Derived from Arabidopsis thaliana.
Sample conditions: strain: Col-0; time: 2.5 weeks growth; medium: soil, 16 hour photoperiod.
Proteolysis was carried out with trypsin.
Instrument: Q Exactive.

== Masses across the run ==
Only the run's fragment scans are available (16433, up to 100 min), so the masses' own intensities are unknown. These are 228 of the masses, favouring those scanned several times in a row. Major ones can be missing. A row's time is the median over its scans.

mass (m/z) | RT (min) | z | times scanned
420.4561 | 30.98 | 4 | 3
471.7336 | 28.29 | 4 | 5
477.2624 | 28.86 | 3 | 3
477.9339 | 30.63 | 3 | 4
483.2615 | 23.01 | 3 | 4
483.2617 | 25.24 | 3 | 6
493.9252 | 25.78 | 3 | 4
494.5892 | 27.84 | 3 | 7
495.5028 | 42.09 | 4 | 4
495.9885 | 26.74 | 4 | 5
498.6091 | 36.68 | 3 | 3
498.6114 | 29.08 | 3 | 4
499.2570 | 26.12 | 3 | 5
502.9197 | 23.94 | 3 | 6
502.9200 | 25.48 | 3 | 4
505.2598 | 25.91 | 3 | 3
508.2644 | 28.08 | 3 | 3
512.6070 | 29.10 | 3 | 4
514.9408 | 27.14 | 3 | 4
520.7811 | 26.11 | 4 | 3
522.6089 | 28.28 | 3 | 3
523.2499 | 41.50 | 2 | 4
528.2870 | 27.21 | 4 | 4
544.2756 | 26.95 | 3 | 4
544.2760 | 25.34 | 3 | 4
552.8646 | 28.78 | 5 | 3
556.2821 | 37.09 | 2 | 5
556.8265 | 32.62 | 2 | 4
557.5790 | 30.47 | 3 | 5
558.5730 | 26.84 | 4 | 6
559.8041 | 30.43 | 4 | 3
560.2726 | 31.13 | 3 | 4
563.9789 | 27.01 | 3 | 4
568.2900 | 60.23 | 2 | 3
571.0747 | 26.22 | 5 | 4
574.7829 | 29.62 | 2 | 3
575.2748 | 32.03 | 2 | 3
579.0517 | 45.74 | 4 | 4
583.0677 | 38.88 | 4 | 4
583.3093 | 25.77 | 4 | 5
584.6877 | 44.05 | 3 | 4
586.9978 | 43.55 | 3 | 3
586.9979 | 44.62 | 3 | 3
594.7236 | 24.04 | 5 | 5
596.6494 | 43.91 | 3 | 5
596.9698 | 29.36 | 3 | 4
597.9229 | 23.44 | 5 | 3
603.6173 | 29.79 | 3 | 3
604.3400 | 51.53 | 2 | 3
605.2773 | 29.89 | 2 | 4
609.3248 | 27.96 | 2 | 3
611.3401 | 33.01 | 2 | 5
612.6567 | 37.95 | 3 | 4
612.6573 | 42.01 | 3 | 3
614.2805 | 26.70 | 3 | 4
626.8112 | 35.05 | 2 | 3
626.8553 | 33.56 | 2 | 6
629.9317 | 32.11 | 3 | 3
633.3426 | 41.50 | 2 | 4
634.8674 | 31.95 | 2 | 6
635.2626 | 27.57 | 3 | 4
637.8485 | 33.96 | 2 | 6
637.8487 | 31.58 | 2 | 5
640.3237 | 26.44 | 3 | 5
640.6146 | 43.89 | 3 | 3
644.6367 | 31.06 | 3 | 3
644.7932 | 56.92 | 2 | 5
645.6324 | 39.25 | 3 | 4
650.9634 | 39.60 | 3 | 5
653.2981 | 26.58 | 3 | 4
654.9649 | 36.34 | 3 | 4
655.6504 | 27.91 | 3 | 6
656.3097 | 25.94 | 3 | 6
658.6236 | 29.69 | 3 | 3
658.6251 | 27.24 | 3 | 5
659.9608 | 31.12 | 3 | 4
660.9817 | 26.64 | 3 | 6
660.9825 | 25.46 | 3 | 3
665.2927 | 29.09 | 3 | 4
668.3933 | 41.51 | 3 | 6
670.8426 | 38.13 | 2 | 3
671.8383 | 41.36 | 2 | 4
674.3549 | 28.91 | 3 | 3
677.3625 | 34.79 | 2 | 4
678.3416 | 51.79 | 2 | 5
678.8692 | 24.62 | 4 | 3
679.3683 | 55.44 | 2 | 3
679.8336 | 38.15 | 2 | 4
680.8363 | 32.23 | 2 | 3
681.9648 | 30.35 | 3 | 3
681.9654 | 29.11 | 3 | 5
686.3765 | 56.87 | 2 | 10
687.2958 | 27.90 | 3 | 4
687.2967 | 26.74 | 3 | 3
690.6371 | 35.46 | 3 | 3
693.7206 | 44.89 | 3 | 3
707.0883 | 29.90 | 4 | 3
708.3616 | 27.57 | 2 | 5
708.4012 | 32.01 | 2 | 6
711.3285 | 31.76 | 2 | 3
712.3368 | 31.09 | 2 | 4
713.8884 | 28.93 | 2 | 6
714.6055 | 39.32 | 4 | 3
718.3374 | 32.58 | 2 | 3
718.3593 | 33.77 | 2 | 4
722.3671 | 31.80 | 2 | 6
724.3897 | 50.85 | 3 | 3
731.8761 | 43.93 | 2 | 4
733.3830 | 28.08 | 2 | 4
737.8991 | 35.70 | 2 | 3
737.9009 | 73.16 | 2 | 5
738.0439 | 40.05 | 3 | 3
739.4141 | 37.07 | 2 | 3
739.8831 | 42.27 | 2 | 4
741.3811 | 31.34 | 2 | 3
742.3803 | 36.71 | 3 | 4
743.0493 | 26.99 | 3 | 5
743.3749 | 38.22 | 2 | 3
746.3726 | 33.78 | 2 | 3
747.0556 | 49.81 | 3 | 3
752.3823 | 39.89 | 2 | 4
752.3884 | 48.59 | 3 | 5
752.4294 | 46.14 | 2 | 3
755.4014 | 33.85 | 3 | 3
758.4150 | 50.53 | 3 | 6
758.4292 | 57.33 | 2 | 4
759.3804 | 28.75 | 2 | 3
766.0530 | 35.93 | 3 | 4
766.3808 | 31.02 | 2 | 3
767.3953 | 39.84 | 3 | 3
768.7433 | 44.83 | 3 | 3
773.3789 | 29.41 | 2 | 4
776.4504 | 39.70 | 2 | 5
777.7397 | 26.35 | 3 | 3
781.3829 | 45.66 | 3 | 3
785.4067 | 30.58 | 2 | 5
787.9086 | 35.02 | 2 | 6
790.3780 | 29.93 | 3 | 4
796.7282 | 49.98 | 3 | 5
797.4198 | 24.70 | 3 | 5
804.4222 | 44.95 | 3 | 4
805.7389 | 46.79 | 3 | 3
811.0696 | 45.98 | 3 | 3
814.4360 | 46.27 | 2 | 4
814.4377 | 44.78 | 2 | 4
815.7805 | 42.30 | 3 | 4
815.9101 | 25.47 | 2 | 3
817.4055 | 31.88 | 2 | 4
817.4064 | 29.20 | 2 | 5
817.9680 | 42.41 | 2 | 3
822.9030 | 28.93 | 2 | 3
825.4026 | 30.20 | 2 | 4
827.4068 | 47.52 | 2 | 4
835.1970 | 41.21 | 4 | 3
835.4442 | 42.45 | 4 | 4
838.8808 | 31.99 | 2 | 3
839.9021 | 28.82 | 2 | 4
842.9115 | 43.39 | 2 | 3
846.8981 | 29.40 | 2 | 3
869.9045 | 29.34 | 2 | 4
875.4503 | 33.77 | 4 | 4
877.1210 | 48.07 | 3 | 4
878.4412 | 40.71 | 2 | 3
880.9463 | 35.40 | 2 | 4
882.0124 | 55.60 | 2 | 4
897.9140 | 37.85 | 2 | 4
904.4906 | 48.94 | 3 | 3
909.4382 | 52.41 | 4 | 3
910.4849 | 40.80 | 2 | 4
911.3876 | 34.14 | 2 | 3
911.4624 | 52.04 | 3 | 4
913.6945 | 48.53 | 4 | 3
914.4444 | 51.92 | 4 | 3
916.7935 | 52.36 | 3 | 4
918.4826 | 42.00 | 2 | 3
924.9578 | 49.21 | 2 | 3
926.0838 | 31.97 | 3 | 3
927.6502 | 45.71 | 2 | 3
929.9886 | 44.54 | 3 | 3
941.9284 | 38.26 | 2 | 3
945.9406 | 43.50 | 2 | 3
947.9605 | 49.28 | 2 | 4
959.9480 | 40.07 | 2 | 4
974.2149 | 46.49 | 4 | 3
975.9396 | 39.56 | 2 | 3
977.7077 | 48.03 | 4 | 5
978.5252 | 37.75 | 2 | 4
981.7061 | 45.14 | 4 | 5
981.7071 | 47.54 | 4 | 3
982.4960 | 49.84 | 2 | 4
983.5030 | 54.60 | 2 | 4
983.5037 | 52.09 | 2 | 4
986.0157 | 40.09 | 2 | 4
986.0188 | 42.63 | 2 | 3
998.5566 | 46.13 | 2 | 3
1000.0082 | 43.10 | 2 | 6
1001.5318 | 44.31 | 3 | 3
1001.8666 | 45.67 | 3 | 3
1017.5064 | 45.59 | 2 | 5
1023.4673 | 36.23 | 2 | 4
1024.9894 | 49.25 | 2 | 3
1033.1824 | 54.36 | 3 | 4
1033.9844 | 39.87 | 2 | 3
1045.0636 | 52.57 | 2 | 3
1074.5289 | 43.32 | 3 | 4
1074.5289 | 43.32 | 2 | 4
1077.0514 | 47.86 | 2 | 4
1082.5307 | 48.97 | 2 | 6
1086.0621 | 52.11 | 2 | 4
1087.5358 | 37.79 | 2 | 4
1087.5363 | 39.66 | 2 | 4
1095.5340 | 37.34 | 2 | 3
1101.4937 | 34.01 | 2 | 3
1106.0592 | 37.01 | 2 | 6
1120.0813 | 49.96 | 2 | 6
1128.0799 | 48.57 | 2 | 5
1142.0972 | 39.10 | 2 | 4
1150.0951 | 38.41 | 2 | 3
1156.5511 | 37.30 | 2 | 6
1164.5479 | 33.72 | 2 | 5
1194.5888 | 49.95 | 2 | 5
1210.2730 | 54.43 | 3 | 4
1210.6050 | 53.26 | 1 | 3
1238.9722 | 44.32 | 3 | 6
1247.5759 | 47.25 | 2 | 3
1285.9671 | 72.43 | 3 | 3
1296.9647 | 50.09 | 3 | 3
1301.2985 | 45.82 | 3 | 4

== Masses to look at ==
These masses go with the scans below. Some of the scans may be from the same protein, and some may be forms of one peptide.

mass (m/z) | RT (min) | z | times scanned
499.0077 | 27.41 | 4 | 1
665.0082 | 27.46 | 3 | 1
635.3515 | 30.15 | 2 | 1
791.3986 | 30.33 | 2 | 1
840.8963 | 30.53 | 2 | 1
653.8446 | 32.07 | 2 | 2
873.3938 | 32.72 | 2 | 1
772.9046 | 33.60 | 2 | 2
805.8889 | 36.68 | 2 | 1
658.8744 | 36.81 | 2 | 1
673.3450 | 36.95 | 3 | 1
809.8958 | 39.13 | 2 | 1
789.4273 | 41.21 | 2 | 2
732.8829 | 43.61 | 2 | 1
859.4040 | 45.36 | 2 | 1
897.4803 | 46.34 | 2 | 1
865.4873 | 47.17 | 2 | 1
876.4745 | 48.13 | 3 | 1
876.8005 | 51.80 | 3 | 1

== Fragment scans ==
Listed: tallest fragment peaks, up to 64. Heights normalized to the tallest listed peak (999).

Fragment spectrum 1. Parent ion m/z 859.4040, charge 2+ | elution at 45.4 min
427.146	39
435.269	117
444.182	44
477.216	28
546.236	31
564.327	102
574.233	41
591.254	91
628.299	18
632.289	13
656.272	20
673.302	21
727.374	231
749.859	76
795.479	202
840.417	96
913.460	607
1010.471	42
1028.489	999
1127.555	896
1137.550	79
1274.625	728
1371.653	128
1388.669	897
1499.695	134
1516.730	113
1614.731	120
Best match: NSQNFVDWYEFLR - very strong, 99%
From: NAD(P)H-quinone oxidoreductase subunit 5, chloroplastic (ndhF, P56752)
Fragment matches: 435.27 y3, 444.18 b4, 574.23 b5-NH3, 591.25 b5, 673.30 b6-NH3, 727.37 y5, 749.86 y11-H2O²⁺, 913.46 y6, 1010.47 y7-H2O, 1028.49 y7, 1127.56 y8, 1274.63 y9, 1371.65 y10-NH3, 1388.67 y10, 1499.70 y11-NH3, 1516.73 y11

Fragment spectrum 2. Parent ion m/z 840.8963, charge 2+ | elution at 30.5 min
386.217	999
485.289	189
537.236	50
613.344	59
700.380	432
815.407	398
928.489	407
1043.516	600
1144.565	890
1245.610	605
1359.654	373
Best match: ASYNTTDLDSQVPGGR - very strong, 99%
From: Uncharacterized protein T8E3.6 (T8E3.6, Q9C868)
Fragment matches: 386.22 y4, 485.29 y5, 537.24 b5, 613.34 y6, 700.38 y7, 815.41 y8, 928.49 y9, 1043.52 y10, 1144.57 y11, 1245.61 y12, 1359.65 y13

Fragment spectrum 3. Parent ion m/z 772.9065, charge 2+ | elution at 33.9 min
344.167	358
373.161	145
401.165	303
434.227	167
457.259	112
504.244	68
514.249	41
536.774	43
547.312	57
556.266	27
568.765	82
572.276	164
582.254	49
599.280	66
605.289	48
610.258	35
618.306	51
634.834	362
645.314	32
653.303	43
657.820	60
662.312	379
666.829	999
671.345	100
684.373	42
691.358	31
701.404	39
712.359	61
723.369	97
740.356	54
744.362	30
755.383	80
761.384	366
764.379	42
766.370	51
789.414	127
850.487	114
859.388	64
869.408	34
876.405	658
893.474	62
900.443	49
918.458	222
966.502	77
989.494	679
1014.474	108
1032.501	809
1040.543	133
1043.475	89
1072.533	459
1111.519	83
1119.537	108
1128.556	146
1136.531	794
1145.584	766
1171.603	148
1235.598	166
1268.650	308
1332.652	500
Best match: VLPVM[Oxidation]IDVGTNNEK - very strong, 99%
From: NAD-dependent malic enzyme 1, mitochondrial (NAD-ME1, Q9SIU0)
Fragment matches: 344.17 int PVM[Oxidation], 504.24 y4, 568.77 y10²⁺, 572.28 int PVM[Oxidation]ID, 605.29 y5, 618.31 y11²⁺, 634.83 y12-CH4SO²⁺, 657.82 y12-H2O²⁺, 662.31 y6, 666.83 y12²⁺, 671.35 int PVM[Oxidation]IDV, 723.37 y13²⁺, 744.36 y7-NH3, 761.38 y7, 859.39 y8-NH3, 876.41 y8, 989.49 y9, 1072.53 y10-CH4SO, 1136.53 y10, 1171.60 y11-CH4SO, 1235.60 y11, 1268.65 y12-CH4SO, 1332.65 y12

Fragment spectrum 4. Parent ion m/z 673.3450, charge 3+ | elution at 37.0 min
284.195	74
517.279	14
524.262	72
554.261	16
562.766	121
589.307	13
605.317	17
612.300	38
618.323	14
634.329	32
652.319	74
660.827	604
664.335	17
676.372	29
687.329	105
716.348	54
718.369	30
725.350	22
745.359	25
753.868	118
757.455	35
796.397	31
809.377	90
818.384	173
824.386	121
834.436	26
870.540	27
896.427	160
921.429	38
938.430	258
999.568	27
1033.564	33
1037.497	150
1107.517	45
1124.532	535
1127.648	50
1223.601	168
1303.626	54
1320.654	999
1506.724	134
Best match: LLGVEGEPVSVNHYYWR - very strong, 99%
From: Protoporphyrinogen oxidase 2, chloroplastic/mitochondrial (PPOX2, Q8S9J1)
Fragment matches: 284.20 b3, 524.26 y3, 554.26 y8-NH3²⁺, 562.77 y8²⁺, 612.30 y9²⁺, 634.33 int PVSVNH, 652.32 y10-NH3²⁺, 660.83 y10²⁺, 687.33 y4, 716.35 y11-H2O²⁺, 725.35 y11²⁺, 753.87 y12²⁺, 809.38 y13-H2O²⁺, 818.38 y13²⁺, 824.39 y5, 896.43 y15²⁺, 938.43 y6, 1037.50 y7, 1107.52 y8-NH3, 1124.53 y8, 1223.60 y9, 1303.63 y10-NH3, 1320.65 y10, 1506.72 y12

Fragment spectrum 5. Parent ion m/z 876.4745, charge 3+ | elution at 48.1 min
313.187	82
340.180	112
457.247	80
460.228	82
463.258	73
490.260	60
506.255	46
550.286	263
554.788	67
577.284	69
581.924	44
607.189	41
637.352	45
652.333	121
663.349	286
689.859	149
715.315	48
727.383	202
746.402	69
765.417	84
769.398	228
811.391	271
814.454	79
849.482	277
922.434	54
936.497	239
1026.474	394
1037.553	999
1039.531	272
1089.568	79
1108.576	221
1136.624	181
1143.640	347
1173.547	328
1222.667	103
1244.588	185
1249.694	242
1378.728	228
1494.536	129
Best match: NGVPVM[Oxidation]LPTNPIELVTSSVLSTQSK - strong, 90%
From: Protoporphyrinogen oxidase 2, chloroplastic/mitochondrial (PPOX2, Q8S9J1)
Fragment matches: 457.25 int PVM[Oxidation]L, 463.26 y4, 550.29 y5, 652.33 int PTNPIE, 727.38 b7, 746.40 y14²⁺, 849.48 y8, 936.50 y9, 1037.55 y10, 1039.53 b10, 1136.62 y11, 1249.69 y12, 1378.73 b13
Likely interfering peptide: LKLELAQFAELEAFSQFSSDLDK, 3+, precursor 877.12. Ions: 577.28 y5, 811.39 y7, 1026.47 y9, 1143.64 b10, 1173.55 y10, 1244.59 y11

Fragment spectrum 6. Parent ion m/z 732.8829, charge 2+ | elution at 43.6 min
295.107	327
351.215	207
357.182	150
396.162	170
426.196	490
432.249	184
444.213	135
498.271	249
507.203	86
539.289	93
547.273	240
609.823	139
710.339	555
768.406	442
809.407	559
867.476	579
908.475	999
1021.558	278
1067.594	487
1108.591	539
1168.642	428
Best match: DLQSIVVYDLDGK - very strong, 99%
From: Cytochrome c biogenesis protein CCS1, chloroplastic (CCS1, Q9XIA4)
Fragment matches: 357.18 b3, 426.20 b4-H2O, 432.25 y4, 444.21 b4, 539.29 b5-H2O, 547.27 y5, 609.82 y11-H2O²⁺, 710.34 y6, 809.41 y7, 908.48 y8, 1021.56 y9, 1108.59 y10

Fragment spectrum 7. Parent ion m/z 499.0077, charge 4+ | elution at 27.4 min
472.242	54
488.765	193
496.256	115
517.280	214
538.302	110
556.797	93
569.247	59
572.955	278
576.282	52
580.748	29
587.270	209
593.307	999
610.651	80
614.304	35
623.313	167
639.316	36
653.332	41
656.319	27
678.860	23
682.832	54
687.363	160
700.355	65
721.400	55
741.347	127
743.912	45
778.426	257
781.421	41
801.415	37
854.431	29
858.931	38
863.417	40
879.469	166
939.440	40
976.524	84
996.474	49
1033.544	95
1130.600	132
Best match: YIDDLKDPGPTGKPYSAR - very strong, 99%
From: Fructose-1,6-bisphosphatase 1, chloroplastic (CFBP1, P25851)
Fragment matches: 472.24 int DDLK, 488.77 y9²⁺, 496.26 y4, 517.28 y10²⁺, 538.30 int PGPTGK, 556.80 y11-H2O²⁺, 572.96 y16³⁺, 576.28 y5-NH3, 593.31 y5, 610.65 y17³⁺, 614.30 y12-H2O²⁺, 623.31 y12²⁺, 678.86 y13-NH3²⁺, 687.36 y13²⁺, 721.40 y6, 743.91 y14²⁺, 778.43 y7, 801.42 y15²⁺, 858.93 y16²⁺, 863.42 b7, 879.47 y8, 976.52 y9, 1033.54 y10, 1130.60 y11

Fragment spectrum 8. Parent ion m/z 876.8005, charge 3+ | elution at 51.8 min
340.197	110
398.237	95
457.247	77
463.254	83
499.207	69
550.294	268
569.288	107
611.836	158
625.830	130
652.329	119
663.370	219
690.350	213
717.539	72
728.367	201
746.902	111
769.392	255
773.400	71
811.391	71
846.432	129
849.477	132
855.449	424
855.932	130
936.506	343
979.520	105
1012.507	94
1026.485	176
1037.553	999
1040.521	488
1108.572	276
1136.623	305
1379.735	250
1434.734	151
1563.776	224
Relative to scan 5, this peptide measures about 0.98 Da heavier. Shared peaks include scan 5's y4, y5, y8, y9, y10 and y11. Moved by the same mass: that scan's b7 to 728.37, b10 to 1040.52.
Best match: N[Deamidated]GVPVM[Oxidation]LPTNPIELVTSSVLSTQSK - strong, 90%
From: Protoporphyrinogen oxidase 2, chloroplastic/mitochondrial (PPOX2, Q8S9J1)
Fragment matches: 463.25 y4, 550.29 y5, 663.37 y6, 728.37 b7, 849.48 y8, 936.51 y9, 1037.55 y10, 1040.52 b10, 1136.62 y11

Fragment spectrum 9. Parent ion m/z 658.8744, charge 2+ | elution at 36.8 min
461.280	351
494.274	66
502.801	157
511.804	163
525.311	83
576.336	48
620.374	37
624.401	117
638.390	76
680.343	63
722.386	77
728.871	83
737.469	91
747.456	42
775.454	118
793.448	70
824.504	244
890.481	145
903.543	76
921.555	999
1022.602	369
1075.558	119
Best match: FFTPSINLLHK - strong, 90%
From: NAD(P)H-quinone oxidoreductase subunit 5, chloroplastic (ndhF, P56752)
Fragment matches: 461.28 y8²⁺, 502.80 y9-H2O²⁺, 511.80 y9²⁺, 576.34 y10-H2O²⁺, 638.39 int PSINLL, 737.47 y6, 824.50 y7, 903.54 y8-H2O, 921.56 y8, 1022.60 y9

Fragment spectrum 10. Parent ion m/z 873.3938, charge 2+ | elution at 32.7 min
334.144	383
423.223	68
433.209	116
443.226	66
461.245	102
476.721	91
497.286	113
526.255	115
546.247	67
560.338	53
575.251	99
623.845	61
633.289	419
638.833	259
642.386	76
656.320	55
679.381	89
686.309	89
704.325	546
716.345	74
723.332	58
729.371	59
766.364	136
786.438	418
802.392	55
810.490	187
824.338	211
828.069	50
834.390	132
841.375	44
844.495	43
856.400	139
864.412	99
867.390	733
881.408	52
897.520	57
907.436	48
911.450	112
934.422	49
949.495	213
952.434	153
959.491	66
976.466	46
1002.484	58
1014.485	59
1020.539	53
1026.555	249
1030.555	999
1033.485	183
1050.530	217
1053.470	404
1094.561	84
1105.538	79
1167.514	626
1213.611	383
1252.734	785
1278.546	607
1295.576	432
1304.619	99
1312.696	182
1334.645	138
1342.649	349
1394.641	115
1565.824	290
Best match: YSTVQNWYAGDEQGK - very strong, 99%
From: Iron-sulfur cluster assembly SufBD family protein ABCI8, chloroplastic (ABCI8, Q9ZS97)
Fragment matches: 334.14 b3-H2O, 433.21 b4-H2O, 443.23 y4-H2O, 575.25 y10-H2O²⁺, 633.29 y6, 686.31 y7-H2O, 704.33 y7, 867.39 y8, 1053.47 y9, 1167.51 y10, 1278.55 y11-NH3, 1295.58 y11, 1394.64 y12

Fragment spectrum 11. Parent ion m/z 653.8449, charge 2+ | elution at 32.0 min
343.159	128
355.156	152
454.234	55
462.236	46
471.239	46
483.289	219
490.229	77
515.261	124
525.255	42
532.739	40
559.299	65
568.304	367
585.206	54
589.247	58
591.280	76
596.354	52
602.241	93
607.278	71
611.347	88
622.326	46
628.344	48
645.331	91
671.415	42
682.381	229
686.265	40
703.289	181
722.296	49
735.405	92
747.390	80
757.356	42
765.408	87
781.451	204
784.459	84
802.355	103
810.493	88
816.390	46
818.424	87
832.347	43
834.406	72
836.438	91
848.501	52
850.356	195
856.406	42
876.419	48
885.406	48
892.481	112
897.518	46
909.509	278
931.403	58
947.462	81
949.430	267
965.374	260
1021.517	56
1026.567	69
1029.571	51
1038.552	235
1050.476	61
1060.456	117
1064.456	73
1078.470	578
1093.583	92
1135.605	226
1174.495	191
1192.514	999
Best match: unknown

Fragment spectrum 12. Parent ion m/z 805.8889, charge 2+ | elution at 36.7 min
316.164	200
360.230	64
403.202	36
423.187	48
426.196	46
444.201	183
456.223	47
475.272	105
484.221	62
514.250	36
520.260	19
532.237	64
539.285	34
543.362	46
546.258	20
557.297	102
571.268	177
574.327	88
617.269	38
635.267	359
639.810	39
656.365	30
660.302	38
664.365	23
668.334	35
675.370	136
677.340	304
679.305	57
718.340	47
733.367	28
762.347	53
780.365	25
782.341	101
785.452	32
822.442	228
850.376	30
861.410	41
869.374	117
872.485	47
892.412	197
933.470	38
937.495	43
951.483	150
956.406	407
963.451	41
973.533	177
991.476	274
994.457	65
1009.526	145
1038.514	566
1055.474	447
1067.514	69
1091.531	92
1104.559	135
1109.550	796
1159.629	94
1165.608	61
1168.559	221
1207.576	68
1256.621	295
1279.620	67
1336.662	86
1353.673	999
Best match: EQPFASEFTVDNVK - very strong, 99%
From: Cytochrome P450 83A1 (CYP83A1, P48421)
Fragment matches: 360.23 y3, 403.20 int PFAS, 484.22 b4-H2O, 557.30 y5-NH3, 574.33 y5, 660.30 b6, 668.33 y12-H2O²⁺, 675.37 y6, 677.34 y12²⁺, 822.44 y7, 933.47 y8-H2O, 951.48 y8, 1038.51 y9, 1091.53 y10-H2O, 1109.55 y10, 1256.62 y11, 1353.67 y12

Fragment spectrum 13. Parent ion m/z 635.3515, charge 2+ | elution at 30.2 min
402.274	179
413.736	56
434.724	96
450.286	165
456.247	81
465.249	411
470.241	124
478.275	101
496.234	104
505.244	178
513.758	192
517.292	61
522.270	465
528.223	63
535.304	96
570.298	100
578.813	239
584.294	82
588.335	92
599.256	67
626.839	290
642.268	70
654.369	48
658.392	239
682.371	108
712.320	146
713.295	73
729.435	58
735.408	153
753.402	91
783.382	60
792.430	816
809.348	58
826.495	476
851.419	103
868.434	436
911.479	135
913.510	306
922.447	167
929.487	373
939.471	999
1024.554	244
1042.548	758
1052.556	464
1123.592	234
Best match: LLNHGFADAIAK - very strong, 99%
From: Triose phosphate/phosphate translocator TPT, chloroplastic (TPT, Q9ZSR7)
Fragment matches: 402.27 y4, 434.72 b8²⁺, 450.29 a4, 456.25 y9-H2O²⁺, 465.25 y9²⁺, 470.24 b9²⁺, 478.28 b4, 513.76 y10-NH3²⁺, 522.27 y10²⁺, 535.30 b5, 570.30 y11-NH3²⁺, 578.81 y11²⁺, 588.34 y6, 626.84 precursor-NH3²⁺, 682.37 b6, 735.41 y7, 753.40 b7, 792.43 y8, 851.42 b8-NH3, 868.43 b8, 911.48 y9-H2O, 922.45 b9-NH3, 929.49 y9, 939.47 b9, 1052.56 b10, 1123.59 b11

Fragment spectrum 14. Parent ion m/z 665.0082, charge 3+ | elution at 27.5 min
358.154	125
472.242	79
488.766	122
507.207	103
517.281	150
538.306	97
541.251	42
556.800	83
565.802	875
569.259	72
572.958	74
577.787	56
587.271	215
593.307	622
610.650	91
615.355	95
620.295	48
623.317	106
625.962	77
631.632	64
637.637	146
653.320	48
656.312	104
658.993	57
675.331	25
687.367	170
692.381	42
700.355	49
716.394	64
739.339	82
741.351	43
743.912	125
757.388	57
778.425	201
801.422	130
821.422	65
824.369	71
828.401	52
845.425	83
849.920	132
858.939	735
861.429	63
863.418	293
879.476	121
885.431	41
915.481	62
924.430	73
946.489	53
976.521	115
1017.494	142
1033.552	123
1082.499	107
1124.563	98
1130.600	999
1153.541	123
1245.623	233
Same neutral mass as scan 7, in a different charge state and at about the same time. Recurring here: scan 7's y11, y12²⁺, y13²⁺, y14²⁺, y15²⁺, y16²⁺, y16³⁺ and y17³⁺.
Best match: YIDDLKDPGPTGKPYSAR - very strong, 99%
From: Fructose-1,6-bisphosphatase 1, chloroplastic (CFBP1, P25851)
Fragment matches: 472.24 int DDLK, 488.77 y9²⁺, 507.21 b4, 517.28 y10²⁺, 556.80 y11-H2O²⁺, 565.80 y11²⁺, 572.96 y16³⁺, 593.31 y5, 610.65 y17³⁺, 620.30 b5, 623.32 y12²⁺, 687.37 y13²⁺, 743.91 y14²⁺, 778.43 y7, 801.42 y15²⁺, 849.92 y16-H2O²⁺, 858.94 y16²⁺, 863.42 b7, 879.48 y8, 915.48 y17²⁺, 976.52 y9, 1017.49 b9, 1033.55 y10, 1130.60 y11, 1245.62 y12

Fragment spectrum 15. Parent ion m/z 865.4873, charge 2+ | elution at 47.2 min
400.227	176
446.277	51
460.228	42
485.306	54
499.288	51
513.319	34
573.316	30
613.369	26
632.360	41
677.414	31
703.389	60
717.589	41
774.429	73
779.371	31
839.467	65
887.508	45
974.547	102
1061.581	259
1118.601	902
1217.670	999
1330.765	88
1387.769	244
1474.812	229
Best match: AAISGIVGSSLAAWITGR - very strong, 99%
From: Expressed protein (At2g44640, O80503)
Fragment matches: 400.23 b5, 446.28 y4, 632.36 y5, 703.39 y6, 774.43 y7, 887.51 y8, 974.55 y9, 1061.58 y10, 1118.60 y11, 1217.67 y12, 1330.77 y13, 1387.77 y14, 1474.81 y15

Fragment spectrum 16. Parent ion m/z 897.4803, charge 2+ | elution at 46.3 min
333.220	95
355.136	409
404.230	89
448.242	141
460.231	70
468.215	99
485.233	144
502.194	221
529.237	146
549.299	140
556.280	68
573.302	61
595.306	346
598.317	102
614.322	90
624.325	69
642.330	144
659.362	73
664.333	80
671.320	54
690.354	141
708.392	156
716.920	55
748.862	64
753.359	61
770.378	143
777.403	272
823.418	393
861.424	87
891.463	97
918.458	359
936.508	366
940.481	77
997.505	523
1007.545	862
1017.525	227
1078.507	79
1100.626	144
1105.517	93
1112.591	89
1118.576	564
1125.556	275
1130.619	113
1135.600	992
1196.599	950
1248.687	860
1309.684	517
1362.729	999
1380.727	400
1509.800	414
Best match: VANFNLQALDIFDSVK - very strong, 99%
From: Outer membrane OMP85 family protein (C24_LOCUS21258, A0A5S9Y1Z2)
Fragment matches: 448.24 y4, 529.24 b5-NH3, 595.31 y5, 642.33 b6-NH3, 708.39 y6, 770.38 b7-NH3, 823.42 y7, 936.51 y8, 1007.55 y9, 1118.58 y10-NH3, 1135.60 y10, 1248.69 y11, 1362.73 y12, 1509.80 y13

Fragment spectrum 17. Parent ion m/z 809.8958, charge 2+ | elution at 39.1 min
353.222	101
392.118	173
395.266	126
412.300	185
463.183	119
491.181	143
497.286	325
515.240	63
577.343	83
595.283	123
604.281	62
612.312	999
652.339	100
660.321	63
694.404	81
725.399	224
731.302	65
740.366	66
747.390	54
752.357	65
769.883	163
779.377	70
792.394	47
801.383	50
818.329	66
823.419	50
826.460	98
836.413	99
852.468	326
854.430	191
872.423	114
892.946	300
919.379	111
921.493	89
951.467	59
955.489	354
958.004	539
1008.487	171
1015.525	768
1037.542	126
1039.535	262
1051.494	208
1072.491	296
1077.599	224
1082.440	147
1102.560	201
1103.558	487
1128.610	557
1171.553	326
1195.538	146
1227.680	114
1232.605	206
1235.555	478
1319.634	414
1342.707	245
Best match: M[Oxidation]EDVIYSLNYSLR - very strong, 99%
From: Expressed protein (At2g44640, O80503)
Fragment matches: 392.12 b3, 491.18 b4, 652.34 y5, 801.38 precursor-NH3²⁺, 852.47 y7, 1015.53 y8, 1128.61 y9, 1227.68 y10, 1342.71 y11

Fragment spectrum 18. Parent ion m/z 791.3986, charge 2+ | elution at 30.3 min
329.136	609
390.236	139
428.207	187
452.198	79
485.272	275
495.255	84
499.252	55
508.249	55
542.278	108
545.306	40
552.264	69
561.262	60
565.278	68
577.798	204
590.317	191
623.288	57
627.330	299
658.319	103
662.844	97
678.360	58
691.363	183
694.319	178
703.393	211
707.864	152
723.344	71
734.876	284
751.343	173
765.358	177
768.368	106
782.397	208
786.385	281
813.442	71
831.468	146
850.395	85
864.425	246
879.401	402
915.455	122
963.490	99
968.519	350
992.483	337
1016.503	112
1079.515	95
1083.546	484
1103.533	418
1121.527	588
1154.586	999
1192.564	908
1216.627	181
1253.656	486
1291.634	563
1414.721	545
Best match: [Acetyl]-ASGAVADHQIEAVSGK - very strong, 99%
From: Protoporphyrinogen oxidase 2, chloroplastic/mitochondrial (PPOX2, Q8S9J1)
Fragment matches: 390.24 y4, 499.25 b6, 542.28 y10²⁺, 552.26 b11-H2O²⁺, 561.26 b11²⁺, 577.80 y11²⁺, 590.32 y6, 627.33 y12²⁺, 662.84 y13²⁺, 691.36 y14²⁺, 703.39 y7, 723.34 a8, 734.88 y15²⁺, 751.34 b8, 782.40 precursor-H2O²⁺, 813.44 y8-H2O, 831.47 y8, 879.40 b9, 968.52 y9, 992.48 b10, 1083.55 y10, 1121.53 b11, 1154.59 y11, 1192.56 b12, 1253.66 y12, 1291.63 b13

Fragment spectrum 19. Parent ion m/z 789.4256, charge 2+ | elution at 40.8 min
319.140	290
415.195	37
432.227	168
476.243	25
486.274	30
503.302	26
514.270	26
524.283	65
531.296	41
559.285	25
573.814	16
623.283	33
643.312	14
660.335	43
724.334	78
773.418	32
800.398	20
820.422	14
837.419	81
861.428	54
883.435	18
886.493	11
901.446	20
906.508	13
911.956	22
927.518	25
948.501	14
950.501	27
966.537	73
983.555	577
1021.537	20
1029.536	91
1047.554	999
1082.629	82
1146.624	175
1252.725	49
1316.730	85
Best match: NFGLVPLLTM[Oxidation]NNTK - very strong, 99%
From: NAD(P)H-quinone oxidoreductase subunit 5, chloroplastic (ndhF, P56752)
Fragment matches: 319.14 b3, 415.20 b4-NH3, 432.23 b4, 476.24 y4, 503.30 a5, 514.27 b5-NH3, 524.28 y9²⁺, 531.30 b5, 559.29 y5-CH4SO, 573.81 y10²⁺, 623.28 y5, 660.34 y6-CH4SO, 724.33 y6, 773.42 y7-CH4SO, 837.42 y7, 950.50 y8, 983.56 y9-CH4SO, 1029.54 y9-H2O, 1047.55 y9, 1082.63 y10-CH4SO, 1146.62 y10, 1252.73 y12-CH4SO, 1316.73 y12

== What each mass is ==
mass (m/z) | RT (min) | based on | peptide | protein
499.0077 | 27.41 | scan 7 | YIDDLKDPGPTGKPYSAR | CFBP1
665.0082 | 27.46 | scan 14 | YIDDLKDPGPTGKPYSAR | CFBP1
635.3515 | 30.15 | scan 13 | LLNHGFADAIAK | TPT
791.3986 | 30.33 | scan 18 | [Acetyl]-ASGAVADHQIEAVSGK | PPOX2
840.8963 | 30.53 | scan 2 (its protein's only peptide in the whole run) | ASYNTTDLDSQVPGGR | T8E3.6 (rests on one peptide)
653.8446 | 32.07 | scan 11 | unknown | -
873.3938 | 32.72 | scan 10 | YSTVQNWYAGDEQGK | ABCI8
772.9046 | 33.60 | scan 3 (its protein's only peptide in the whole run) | VLPVM[Oxidation]IDVGTNNEK | NAD-ME1 (rests on one peptide)
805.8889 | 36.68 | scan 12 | EQPFASEFTVDNVK | CYP83A1
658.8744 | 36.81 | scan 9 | FFTPSINLLHK | ndhF
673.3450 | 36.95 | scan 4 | LLGVEGEPVSVNHYYWR | PPOX2
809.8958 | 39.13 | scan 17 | M[Oxidation]EDVIYSLNYSLR | Expressed protein (O80503)
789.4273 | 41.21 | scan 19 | NFGLVPLLTM[Oxidation]NNTK | ndhF
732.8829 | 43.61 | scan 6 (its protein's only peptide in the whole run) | DLQSIVVYDLDGK | CCS1 (rests on one peptide)
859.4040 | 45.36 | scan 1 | NSQNFVDWYEFLR | ndhF
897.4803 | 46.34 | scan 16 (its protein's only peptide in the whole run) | VANFNLQALDIFDSVK | Outer membrane OMP85 family protein (A0A5S9Y1Z2) (rests on one peptide)
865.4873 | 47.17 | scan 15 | AAISGIVGSSLAAWITGR | Expressed protein (O80503)
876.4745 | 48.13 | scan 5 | NGVPVM[Oxidation]LPTNPIELVTSSVLSTQSK | PPOX2
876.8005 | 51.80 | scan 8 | N[Deamidated]GVPVM[Oxidation]LPTNPIELVTSSVLSTQSK | PPOX2

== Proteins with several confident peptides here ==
- Scans 1, 9 and 19: 3 peptides of NAD(P)H-quinone oxidoreductase subunit 5, chloroplastic (ndhF, P56752). These scans cover residues 490-503 and 581-604 of its 746 residues.
- Scans 4, 5, 8 and 18: 3 peptides of Protoporphyrinogen oxidase 2, chloroplastic/mitochondrial (PPOX2, Q8S9J1). These scans cover residues 2-17, 106-130 and 422-438 of its 508 residues.
- Scans 15 and 17: 2 peptides of Expressed protein (At2g44640, O80503). These scans cover residues 296-313 and 412-424 of its 451 residues.